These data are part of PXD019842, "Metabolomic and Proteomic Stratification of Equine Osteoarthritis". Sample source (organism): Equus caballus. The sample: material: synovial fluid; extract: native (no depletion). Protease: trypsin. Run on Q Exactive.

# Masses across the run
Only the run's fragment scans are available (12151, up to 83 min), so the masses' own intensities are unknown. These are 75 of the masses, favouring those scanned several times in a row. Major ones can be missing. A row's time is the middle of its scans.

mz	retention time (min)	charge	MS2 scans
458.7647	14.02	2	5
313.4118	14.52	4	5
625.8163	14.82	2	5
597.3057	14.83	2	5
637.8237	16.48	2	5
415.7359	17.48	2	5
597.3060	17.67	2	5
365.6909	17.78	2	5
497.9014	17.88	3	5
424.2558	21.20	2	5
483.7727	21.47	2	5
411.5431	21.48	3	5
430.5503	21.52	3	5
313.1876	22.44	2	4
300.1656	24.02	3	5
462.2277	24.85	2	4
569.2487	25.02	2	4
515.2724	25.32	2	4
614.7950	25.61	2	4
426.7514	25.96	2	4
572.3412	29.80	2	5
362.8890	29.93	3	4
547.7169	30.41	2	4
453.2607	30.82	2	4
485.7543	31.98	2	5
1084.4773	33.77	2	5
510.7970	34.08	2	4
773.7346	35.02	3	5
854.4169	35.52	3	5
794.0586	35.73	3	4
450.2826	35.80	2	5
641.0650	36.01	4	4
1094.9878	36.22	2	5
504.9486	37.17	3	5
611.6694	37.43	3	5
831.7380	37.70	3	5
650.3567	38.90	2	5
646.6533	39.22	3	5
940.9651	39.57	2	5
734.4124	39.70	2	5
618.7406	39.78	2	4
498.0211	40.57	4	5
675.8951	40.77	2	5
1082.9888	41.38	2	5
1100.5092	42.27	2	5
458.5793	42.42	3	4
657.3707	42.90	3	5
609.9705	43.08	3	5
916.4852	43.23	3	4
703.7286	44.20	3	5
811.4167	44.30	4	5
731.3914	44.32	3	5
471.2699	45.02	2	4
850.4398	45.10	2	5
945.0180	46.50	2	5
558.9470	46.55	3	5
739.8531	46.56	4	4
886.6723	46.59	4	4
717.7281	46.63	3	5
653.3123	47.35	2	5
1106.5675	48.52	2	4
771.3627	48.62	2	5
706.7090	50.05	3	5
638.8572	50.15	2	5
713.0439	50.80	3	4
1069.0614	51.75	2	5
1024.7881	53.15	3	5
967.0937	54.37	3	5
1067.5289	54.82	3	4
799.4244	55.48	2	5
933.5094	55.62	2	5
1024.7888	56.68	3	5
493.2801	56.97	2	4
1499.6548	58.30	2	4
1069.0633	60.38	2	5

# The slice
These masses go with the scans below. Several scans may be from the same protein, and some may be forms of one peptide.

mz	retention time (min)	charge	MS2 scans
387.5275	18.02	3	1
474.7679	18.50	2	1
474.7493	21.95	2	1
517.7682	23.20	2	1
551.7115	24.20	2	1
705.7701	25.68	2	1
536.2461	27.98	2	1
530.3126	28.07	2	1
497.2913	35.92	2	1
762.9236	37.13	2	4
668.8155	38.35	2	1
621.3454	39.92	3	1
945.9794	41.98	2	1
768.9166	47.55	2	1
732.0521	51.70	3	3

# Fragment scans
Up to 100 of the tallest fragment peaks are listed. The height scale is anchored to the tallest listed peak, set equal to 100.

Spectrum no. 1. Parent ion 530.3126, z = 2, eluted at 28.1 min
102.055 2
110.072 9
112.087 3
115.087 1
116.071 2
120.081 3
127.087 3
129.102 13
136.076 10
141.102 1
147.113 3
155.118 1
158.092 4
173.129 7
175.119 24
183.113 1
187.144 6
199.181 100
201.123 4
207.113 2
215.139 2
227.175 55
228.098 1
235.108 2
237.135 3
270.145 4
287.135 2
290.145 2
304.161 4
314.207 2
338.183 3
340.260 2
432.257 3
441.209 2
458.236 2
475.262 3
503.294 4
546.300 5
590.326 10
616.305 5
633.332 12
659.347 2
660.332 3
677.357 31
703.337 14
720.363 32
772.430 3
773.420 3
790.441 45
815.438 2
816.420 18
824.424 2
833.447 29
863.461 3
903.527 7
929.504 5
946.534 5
Possible peptides: {"ILLSSAK[Carbamyl]ER": "fairly high"}
Source protein: Albumin (ALB, P35747)
Assignments: a2 (199.18); b2 (227.18); y6 (720.36); y7 (833.45); y1 (175.12); y7-NH3 (816.42); y6-NH3 (703.34); y5 (633.33); internal LS-CO (173.13); y5-NH3 (616.31); y8 (946.53); y4 (546.30); y8-NH3 (929.50); internal LS (201.12); y1-NH3 (158.09); y2 (304.16); y3 (475.26); immonium R-NH3 (112.09); immonium E (102.06); y7-H2O (815.44); y3-NH3 (458.24); y2-NH3 (287.14); b3 (340.26); internal LLS (314.21); internal LS-H2O (183.11)

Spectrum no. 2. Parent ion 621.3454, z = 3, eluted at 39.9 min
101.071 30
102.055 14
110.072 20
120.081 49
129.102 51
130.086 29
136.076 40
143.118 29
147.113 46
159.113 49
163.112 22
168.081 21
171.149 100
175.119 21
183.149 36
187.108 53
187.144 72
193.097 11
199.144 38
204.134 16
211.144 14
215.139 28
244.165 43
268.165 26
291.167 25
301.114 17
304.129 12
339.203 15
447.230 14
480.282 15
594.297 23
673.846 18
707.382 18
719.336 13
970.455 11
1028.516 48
Possible peptides: unassigned

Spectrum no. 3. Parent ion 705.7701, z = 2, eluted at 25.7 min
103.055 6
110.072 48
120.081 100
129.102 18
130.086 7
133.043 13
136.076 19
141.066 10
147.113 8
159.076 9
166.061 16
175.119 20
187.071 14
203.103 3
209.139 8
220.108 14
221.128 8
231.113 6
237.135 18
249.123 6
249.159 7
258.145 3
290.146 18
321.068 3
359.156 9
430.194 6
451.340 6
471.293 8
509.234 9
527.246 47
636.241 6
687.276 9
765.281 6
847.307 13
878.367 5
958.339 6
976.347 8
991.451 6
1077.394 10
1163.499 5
Possible peptides: {"ADFTEC[Carbamidomethyl]C[Carbamidomethyl]PAD[Dehydrated]DK": "low", "ADFTEC[Carbamidomethyl]C[Carbamidomethyl]PADD[Dehydrated]K": "low"}
These differ only in where the modification sits.
Source protein: Albumin (ALB, P35747)
Assignments under the best match: immonium F (120.08); y5 (527.25); y1-H2O (129.10); b2 (187.07); immonium C(cam) (133.04); y7 (847.31); y9 (1077.39); y6 (687.28); y5-H2O (509.23); y3 (359.16); a2 (159.08); y1 (147.11); internal FT-CO (221.13); y8 (976.35); y1-NH3 (130.09); y4 (430.19); internal FT (249.12); internal FT-H2O (231.11); y8-H2O (958.34); internal C[Carbamidomethyl]C[Carbamidomethyl] (321.07)

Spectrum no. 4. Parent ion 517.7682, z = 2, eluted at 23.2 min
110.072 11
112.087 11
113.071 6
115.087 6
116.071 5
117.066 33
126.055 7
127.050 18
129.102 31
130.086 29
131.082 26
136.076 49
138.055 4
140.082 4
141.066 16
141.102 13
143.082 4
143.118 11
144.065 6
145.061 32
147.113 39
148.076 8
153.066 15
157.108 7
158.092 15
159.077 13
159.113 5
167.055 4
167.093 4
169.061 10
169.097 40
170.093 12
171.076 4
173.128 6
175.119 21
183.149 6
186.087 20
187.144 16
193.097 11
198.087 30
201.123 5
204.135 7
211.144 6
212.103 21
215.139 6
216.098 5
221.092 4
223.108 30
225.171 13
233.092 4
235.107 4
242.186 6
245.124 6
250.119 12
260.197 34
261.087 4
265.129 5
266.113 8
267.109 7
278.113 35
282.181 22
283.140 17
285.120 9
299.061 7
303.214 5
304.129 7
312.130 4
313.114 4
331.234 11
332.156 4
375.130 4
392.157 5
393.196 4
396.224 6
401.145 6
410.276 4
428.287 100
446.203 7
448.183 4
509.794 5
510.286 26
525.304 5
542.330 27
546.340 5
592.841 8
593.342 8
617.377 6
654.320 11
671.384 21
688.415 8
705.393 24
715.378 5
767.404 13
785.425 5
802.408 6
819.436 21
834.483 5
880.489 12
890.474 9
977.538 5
Possible peptides: {"GSANYNPALK": "high"}
Source protein: Immunoglobulin heavy constant mu (IGHM, A0A5F5PLA4)
Assignments: y4 (428.29); immonium Y (136.08); y1 (147.11); y2 (260.20); a2 (117.07); b2 (145.06); y1-H2O (129.10); b3-H2O (198.09); y1-NH3 (130.09); y5 (542.33); y6 (705.39); internal PAL (282.18); y7 (819.44); b2-H2O (127.05); internal NPA (283.14); y3 (331.23); y8 (890.47); internal YNPA (446.20); y2-H2O (242.19); y7-NH3 (802.41); internal NPAL (396.22); b3 (216.10); internal NYN (392.16); y5-NH3 (525.30); b4-H2O (312.13); b4-NH3 (313.11); y4-H2O (410.28)

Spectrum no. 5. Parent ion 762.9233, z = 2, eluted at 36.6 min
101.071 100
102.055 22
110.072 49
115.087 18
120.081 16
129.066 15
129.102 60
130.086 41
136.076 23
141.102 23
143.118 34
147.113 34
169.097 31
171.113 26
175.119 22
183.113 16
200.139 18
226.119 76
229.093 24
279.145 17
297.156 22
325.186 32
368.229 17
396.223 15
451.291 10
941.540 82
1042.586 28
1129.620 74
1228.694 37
Possible peptides: {"APQVSTPTLVE[Carbamidomethyl]IGR": "very low"}
Source protein: Albumin (ALB, P35747), if the peptide is right
Assignments: immonium Q (101.07); y8 (941.54); y10 (1129.62); y11 (1228.69); internal PQV (325.19); b2 (169.10); y9 (1042.59); a2 (141.10); y1 (175.12); b3 (297.16); a4 (368.23); b3-H2O (279.15); b4 (396.22)

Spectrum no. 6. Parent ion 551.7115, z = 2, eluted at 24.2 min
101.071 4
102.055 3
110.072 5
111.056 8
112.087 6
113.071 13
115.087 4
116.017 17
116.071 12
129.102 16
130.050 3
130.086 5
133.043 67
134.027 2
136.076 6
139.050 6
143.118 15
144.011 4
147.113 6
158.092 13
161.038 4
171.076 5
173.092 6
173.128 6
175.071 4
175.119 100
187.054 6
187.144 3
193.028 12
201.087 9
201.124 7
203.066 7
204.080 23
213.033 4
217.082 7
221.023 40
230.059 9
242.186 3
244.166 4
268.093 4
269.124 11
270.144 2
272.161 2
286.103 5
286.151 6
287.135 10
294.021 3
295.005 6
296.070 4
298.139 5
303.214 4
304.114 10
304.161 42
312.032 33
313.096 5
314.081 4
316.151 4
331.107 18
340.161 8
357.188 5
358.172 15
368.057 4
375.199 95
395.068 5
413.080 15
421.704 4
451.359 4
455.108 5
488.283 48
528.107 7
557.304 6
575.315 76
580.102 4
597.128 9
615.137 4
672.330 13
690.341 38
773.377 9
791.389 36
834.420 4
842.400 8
Possible peptides: {"C[Carbamidomethyl]C[Trioxidation]TDSLAER": "fairly high"}
Source protein: Albumin (ALB, P35747)
Assignments: y1 (175.12); y3 (375.20); y5 (575.32); a1 (133.04); y4 (488.28); y2 (304.16); y6 (690.34); y7 (791.39); b2 (312.03); b3 (413.08); y3-NH3 (358.17); y6-H2O (672.33); y1-NH3 (158.09); internal TDS (304.11); y2-NH3 (287.14); internal AE (201.09); b5-H2O (597.13); y7-H2O (773.38); internal TD (217.08); internal SL (201.12); b4 (528.11); internal DS (203.07); y2-H2O (286.15); y5-H2O (557.30); internal SL-CO (173.13); internal AE-CO (173.09); immonium R-NH3 (112.09); internal C[Trioxidation]TDS (455.11); internal TDS-H2O (286.10); b3-H2O (395.07); y3-H2O (357.19); internal DSL-H2O (298.14); b5 (615.14); internal DS-CO (175.07); internal DSL (316.15); immonium E (102.06); b2-H2O (294.02); internal SLA (272.16)

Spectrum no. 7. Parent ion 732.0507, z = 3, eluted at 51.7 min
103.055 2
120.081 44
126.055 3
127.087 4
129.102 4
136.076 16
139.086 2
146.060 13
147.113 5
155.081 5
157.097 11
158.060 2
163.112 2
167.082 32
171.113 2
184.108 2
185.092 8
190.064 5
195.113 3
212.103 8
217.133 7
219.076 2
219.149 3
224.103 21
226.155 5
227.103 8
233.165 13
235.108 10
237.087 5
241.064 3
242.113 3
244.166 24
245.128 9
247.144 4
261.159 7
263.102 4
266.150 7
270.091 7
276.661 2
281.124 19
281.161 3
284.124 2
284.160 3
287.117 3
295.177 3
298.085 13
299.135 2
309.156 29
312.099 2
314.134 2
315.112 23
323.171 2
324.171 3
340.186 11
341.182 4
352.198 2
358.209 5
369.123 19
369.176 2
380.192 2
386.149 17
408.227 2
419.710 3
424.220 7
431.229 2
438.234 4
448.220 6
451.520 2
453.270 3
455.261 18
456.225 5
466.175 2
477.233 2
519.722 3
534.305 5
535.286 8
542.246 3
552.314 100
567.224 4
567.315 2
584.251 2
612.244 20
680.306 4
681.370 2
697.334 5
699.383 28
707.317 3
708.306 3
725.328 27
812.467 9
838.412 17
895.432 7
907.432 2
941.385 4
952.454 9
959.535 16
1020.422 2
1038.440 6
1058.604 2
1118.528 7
Possible peptides: {"[Carbamidomethyl]-C[Carbamidomethyl]PAPELLGGPSVFIFPPNPK": "medium"}
Source protein: Immunoglobulin heavy constant mu (IGHM, A0A3Q2I9S7), if the peptide is right
Assignments: y5 (552.31); immonium F (120.08); internal PS-H2O (167.08); internal PPN (309.16); y6 (699.38); b6 (725.33); y2 (244.17); b2 (315.11); internal GPS-H2O (224.10); b5 (612.24); y4 (455.26); b3 (386.15); b7 (838.41); y8 (959.54); internal FI-CO (233.17); internal PS-CO (157.10); internal PEL (340.19); b9 (952.45); internal FP (245.13); y7 (812.47); internal PS (185.09); internal PN (212.10); y5-NH3 (535.29); internal PE (227.10); internal PAP (266.15); internal FI (261.16); b11-H2O (1118.53); internal FP-CO (217.13); b8 (895.43); a6 (697.33); a1 (190.06); internal GP (155.08); y2-H2O (226.16); y3 (358.21); internal FPPN (456.23); y1 (147.11); y3-NH3 (341.18); internal GP-CO (127.09); y4-NH3 (438.23); y1-H2O (129.10); internal VF (247.14); internal PSV (284.16); internal PELL (453.27); a2 (287.12); internal PP (195.11); internal GPS (242.11); internal VF-CO (219.15); b6-H2O (707.32); internal PN-CO (184.11); y5++ (276.66); internal PSVF (431.23); internal PELLGG (567.32); a5 (584.25); y9 (1058.60); internal LG (171.11); internal GGPS (299.14); internal FIF (408.23)

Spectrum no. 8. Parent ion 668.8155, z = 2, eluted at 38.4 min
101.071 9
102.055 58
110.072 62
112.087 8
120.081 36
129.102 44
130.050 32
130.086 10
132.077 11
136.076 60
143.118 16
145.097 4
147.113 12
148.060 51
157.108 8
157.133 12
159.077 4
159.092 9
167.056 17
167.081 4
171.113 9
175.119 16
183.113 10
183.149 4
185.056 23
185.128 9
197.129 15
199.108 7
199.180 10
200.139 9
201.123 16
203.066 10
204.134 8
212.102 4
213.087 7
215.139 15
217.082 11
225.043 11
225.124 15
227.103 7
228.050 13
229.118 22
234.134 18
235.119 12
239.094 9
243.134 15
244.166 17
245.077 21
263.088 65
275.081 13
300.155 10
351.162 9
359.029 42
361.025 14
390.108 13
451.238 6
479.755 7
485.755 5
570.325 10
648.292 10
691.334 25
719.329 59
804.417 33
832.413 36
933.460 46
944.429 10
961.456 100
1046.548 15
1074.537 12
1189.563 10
Possible peptides: {"RPC[Carbamidomethyl]FSALELDE": "high"}
Source protein: Albumin (ALB, P35747)
Assignments: b8 (961.46); y2 (263.09); b6 (719.33); immonium E (102.06); y1 (148.06); a8 (933.46); immonium F (120.08); b7 (832.41); a7 (804.42); y1-H2O (130.05); a6 (691.33); y2-H2O (245.08); a9 (1046.55); b9 (1074.54); b10 (1189.56); b8-NH3 (944.43); b5 (648.29); b6-H2O++ (351.16); immonium R-NH3 (112.09)

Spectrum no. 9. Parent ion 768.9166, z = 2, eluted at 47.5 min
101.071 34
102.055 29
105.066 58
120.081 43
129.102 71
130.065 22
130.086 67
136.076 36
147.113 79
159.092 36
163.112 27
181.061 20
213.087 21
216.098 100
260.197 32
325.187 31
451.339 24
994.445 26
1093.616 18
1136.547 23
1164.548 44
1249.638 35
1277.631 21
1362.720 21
Possible peptides: {"SQLDSLAQEVALLK plus a sodium ion in place of a proton (+21.982 Da), site not determined": "low", "SRGMKFAEEQLLK": "very low"}
Different peptides fit this precursor.
Source protein: C-type lectin domain family 3 member B (CLEC3B, A0A3Q2GT53), if the peptide is right
Assignments under the best match: b2 (216.10); y1 (147.11); y1-H2O (129.10); y1-NH3 (130.09); b11 (1164.55); a12 (1249.64); immonium Q (101.07); y2 (260.20); b9 (994.45); a11 (1136.55); b12 (1277.63); y10 (1093.62)

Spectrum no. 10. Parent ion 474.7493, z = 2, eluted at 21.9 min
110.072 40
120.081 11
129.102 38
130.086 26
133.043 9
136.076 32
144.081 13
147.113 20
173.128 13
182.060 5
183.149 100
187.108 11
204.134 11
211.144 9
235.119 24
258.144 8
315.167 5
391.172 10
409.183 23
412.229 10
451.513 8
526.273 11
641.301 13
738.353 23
Possible peptides: {"PIPDNHQK": "high"}
Source protein: Immunoglobulin heavy constant mu (IGHM, A0A3Q2I9S7) (or a close relative)
Assignments: a2 (183.15); immonium H (110.07); y1-H2O (129.10); y1-NH3 (130.09); y6 (738.35); y1 (147.11); y5 (641.30); y4 (526.27); y3 (412.23); b2 (211.14); y2-NH3 (258.14)

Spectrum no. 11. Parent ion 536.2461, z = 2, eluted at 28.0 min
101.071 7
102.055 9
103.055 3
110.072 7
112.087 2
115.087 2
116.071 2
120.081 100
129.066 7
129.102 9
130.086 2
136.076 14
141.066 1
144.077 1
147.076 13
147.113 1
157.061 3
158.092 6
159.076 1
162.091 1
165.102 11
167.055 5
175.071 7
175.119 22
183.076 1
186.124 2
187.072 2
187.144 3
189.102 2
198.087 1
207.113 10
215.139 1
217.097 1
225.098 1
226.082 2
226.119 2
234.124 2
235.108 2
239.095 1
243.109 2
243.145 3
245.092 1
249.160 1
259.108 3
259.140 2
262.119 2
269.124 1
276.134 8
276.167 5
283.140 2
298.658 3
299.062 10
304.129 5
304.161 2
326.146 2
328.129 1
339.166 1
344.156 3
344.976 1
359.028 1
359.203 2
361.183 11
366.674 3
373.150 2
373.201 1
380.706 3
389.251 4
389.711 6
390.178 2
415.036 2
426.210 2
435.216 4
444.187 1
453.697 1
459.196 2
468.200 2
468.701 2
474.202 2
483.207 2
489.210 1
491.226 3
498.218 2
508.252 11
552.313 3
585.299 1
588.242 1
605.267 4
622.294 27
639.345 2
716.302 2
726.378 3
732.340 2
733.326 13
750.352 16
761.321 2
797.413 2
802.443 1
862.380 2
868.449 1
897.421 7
Possible peptides: {"SSFQNFGER": "high"}
Source protein: Albumin (ALB, P35747)
Assignments: immonium F (120.08); y5 (622.29); y1 (175.12); y6 (750.35); y6-NH3 (733.33); a2 (147.08); y3 (361.18); y4 (508.25); internal SF-CO (207.11); immonium E (102.06); internal FQ (276.13); y7 (897.42); b2 (175.07); immonium Q (101.07); y1-NH3 (158.09); b3-H2O (304.13); y5-NH3 (605.27); y3-NH3 (344.16); y4-NH3 (491.23); b2-H2O (157.06); y6-H2O++ (366.67); y6-H2O (732.34); internal QN (243.11); immonium R-NH3 (112.09); y2 (304.16); internal NF-CO (234.12); internal GE (187.07); internal FQN (390.18); internal NF (262.12); internal SF (235.11); internal SF-H2O (217.10); internal GE-CO (159.08)

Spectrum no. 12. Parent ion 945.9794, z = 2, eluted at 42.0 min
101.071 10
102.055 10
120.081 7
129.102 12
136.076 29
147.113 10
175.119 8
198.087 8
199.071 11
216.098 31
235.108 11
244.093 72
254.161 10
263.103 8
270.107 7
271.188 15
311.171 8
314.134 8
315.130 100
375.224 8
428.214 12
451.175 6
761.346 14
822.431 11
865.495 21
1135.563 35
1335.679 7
Possible peptides: {"GGEALQSLPTDFSNVVEK": "fairly high"}
Source protein: Afamin (AFM, F7B3I5)
Assignments: b4 (315.13); b3 (244.09); y10 (1135.56); a3 (216.10); y1-H2O (129.10); b5 (428.21); internal FS (235.11); y7 (822.43); immonium Q (101.07); y1 (147.11); immonium E (102.06); y3 (375.22); internal PTD (314.13); internal DF (263.10); immonium F (120.08); y12 (1335.68)

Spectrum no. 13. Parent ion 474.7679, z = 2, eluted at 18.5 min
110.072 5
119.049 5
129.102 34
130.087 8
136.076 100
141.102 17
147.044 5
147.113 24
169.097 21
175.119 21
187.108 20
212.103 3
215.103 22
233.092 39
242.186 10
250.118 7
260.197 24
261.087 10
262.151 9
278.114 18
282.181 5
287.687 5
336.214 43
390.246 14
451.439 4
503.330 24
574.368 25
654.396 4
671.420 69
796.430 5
Possible peptides: {"YNPALKSR": "high"}
Source protein: Immunoglobulin heavy constant mu (IGHM, A0A5F5PLA4)
Assignments: immonium Y (136.08); y6 (671.42); y6++ (336.21); y5 (574.37); y4 (503.33); y1 (175.12); internal PA (169.10); b2 (278.11); internal PA-CO (141.10); y3 (390.25); internal LK (242.19); b2-NH3 (261.09); y2 (262.15); a2 (250.12); y5++ (287.69); internal PAL (282.18); y6-NH3 (654.40); internal NP (212.10)

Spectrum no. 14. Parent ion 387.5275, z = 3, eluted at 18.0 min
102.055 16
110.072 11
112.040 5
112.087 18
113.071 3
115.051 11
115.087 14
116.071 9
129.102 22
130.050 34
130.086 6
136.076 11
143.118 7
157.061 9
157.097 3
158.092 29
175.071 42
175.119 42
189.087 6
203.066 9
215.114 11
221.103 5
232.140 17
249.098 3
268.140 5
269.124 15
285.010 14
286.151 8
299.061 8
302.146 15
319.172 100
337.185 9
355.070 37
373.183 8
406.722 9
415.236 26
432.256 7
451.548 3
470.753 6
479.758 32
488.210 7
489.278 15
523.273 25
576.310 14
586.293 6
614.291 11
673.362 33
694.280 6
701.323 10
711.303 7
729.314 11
Possible peptides: {"DSERPSGISGR": "medium"}
Assignments: y3 (319.17); y1 (175.12); a2 (175.07); y7 (673.36); y9++ (479.76); y1-NH3 (158.09); y8++ (415.24); y10++ (523.27); immonium R-NH3 (112.09); y2 (232.14); immonium E (102.06); y5 (489.28); y3-NH3 (302.15); y6 (576.31); b7 (729.31); y2-NH3 (215.11); a7 (701.32); y7++ (337.19); b2 (203.07); y8-NH3++ (406.72); internal ER (286.15); internal SER (373.18); y4 (432.26); b4 (488.21); b7-H2O (711.30); y9-H2O++ (470.75); internal ER-H2O (268.14)

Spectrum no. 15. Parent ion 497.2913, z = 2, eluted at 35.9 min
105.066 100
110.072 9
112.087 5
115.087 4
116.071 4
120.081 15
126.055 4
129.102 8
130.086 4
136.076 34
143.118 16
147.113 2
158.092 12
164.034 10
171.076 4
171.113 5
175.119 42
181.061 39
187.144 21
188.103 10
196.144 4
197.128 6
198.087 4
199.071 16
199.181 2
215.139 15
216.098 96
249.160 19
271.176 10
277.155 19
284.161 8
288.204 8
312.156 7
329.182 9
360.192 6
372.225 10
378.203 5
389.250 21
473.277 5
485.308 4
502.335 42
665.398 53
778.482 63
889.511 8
Possible peptides: {"NTLLYTLR": "medium", "NTLYLTLR": "very low"}
These differ by one swap of neighbours.
Source protein: Receptor-type tyrosine-protein kinase FLT3 (FLT3, A0A9L0QYC6), if the peptide is right
Assignments under the best match: b2 (216.10); y6 (778.48); y5 (665.40); y1 (175.12); immonium Y (136.08); y3 (389.25); internal TL-CO (187.14); internal LY (277.16); internal LY-CO (249.16); b2-NH3 (199.07); internal TL (215.14); y1-NH3 (158.09); y2-NH3 (271.18); a2 (188.10); y3-NH3 (372.23); b3 (329.18); y2 (288.20); b3-NH3 (312.16); internal LYT-H2O (360.19); internal TL-H2O (197.13); immonium R-NH3 (112.09); internal LYT (378.20); b2-H2O (198.09)

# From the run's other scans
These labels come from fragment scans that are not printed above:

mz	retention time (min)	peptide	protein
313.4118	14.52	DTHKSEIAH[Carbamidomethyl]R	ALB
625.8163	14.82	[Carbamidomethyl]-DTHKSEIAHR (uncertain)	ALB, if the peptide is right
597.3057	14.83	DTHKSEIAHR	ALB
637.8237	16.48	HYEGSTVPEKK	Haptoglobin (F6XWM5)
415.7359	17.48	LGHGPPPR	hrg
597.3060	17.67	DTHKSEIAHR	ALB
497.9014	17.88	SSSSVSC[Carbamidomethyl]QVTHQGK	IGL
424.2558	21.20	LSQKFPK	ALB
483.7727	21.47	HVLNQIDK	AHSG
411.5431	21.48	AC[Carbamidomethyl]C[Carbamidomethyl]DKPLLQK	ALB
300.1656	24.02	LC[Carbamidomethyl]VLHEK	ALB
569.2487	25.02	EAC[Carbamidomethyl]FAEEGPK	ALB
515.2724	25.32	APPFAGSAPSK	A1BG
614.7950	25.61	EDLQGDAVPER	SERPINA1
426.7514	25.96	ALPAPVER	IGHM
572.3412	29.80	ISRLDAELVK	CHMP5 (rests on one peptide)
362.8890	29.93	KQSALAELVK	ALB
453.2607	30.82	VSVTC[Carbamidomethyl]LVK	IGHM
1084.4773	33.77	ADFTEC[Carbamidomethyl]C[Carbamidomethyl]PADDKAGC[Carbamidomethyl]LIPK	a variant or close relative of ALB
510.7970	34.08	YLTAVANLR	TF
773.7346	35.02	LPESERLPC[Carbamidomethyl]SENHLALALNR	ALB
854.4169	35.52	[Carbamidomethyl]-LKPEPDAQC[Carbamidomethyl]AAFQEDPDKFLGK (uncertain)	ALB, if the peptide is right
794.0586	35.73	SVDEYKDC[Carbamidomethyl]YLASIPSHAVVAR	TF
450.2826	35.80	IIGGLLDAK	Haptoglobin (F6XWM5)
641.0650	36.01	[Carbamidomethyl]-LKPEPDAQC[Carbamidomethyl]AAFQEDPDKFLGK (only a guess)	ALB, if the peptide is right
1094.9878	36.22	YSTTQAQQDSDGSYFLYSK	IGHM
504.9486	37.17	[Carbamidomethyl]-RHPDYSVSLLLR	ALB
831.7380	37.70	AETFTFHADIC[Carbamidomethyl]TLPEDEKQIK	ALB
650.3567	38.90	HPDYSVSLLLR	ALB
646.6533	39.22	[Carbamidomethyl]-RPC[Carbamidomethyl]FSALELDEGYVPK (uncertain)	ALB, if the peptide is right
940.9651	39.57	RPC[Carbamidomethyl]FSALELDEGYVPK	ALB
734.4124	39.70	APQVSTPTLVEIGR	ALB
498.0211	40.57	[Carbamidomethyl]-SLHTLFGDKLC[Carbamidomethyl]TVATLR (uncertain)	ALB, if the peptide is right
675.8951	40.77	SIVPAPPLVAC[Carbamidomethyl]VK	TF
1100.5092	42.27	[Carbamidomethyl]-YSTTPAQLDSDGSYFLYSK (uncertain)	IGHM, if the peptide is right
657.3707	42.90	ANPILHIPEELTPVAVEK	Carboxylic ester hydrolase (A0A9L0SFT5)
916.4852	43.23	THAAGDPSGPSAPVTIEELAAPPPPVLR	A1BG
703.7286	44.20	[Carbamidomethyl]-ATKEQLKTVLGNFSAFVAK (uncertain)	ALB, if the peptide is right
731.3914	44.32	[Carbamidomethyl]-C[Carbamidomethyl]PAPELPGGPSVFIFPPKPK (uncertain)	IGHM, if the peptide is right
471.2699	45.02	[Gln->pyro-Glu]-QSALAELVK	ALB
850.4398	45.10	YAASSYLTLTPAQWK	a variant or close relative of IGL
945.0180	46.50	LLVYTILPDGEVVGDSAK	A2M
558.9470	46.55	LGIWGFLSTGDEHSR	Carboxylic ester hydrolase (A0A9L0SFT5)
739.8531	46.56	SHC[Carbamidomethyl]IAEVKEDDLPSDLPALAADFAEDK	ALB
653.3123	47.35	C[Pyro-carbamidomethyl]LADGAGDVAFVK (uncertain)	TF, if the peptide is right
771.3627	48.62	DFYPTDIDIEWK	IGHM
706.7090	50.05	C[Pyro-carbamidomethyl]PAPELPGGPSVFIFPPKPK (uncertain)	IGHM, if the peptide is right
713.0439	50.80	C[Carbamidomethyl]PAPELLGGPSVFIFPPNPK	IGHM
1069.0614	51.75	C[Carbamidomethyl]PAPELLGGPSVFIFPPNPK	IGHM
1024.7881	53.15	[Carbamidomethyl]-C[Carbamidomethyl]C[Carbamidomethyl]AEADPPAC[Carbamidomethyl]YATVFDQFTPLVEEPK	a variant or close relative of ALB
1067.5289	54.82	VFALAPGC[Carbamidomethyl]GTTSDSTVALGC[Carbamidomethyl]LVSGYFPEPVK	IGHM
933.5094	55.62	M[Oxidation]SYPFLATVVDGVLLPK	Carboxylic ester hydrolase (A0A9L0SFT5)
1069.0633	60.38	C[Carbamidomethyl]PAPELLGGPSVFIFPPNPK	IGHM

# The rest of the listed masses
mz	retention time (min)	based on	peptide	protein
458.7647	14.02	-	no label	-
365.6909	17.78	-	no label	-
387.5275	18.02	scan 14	DSERPSGISGR (uncertain)	-
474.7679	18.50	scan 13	YNPALKSR	IGHM
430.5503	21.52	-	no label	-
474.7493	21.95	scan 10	PIPDNHQK	IGHM (or a close relative)
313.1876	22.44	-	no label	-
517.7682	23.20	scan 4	GSANYNPALK	IGHM
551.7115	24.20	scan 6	C[Carbamidomethyl]C[Trioxidation]TDSLAER	ALB
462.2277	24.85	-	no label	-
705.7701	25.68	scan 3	ADFTEC[Carbamidomethyl]C[Carbamidomethyl]PAD[Dehydrated]DK (site uncertain)	ALB
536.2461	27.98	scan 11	SSFQNFGER	ALB
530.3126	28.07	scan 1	ILLSSAK[Carbamyl]ER	ALB
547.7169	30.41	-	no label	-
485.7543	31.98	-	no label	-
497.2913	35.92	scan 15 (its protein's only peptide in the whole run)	NTLLYTLR (uncertain)	FLT3, if the peptide is right (rests on one peptide)
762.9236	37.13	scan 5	APQVSTPTLVE[Carbamidomethyl]IGR (only a guess)	ALB, if the peptide is right
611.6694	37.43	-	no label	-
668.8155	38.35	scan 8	RPC[Carbamidomethyl]FSALELDE	ALB
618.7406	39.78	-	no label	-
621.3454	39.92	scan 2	no label	-
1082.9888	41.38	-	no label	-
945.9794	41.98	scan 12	GGEALQSLPTDFSNVVEK	AFM
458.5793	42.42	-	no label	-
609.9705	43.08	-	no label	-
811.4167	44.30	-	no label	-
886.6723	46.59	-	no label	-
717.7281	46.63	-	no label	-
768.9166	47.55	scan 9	SQLDSLAQEVALLK plus a sodium ion in place of a proton (+21.982 Da), site not determined (only a guess)	CLEC3B, if the peptide is right
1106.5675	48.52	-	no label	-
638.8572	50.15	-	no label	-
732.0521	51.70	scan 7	[Carbamidomethyl]-C[Carbamidomethyl]PAPELLGGPSVFIFPPNPK (uncertain)	IGHM, if the peptide is right
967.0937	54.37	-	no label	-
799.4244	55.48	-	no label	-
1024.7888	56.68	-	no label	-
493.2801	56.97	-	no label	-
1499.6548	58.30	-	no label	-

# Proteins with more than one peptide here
- Scans 1, 3, 6, 8 and 11: 5 peptides of Albumin (ALB, P35747). These scans cover residues 186-197, 212-220, 224-232 and 499-518 of its 607 residues. Scan 5 may belong here too.
- Scans 4 and 13: 2 peptides of Immunoglobulin heavy constant mu (IGHM, A0A5F5PLA4). These scans cover residues 74-85 of its 525 residues.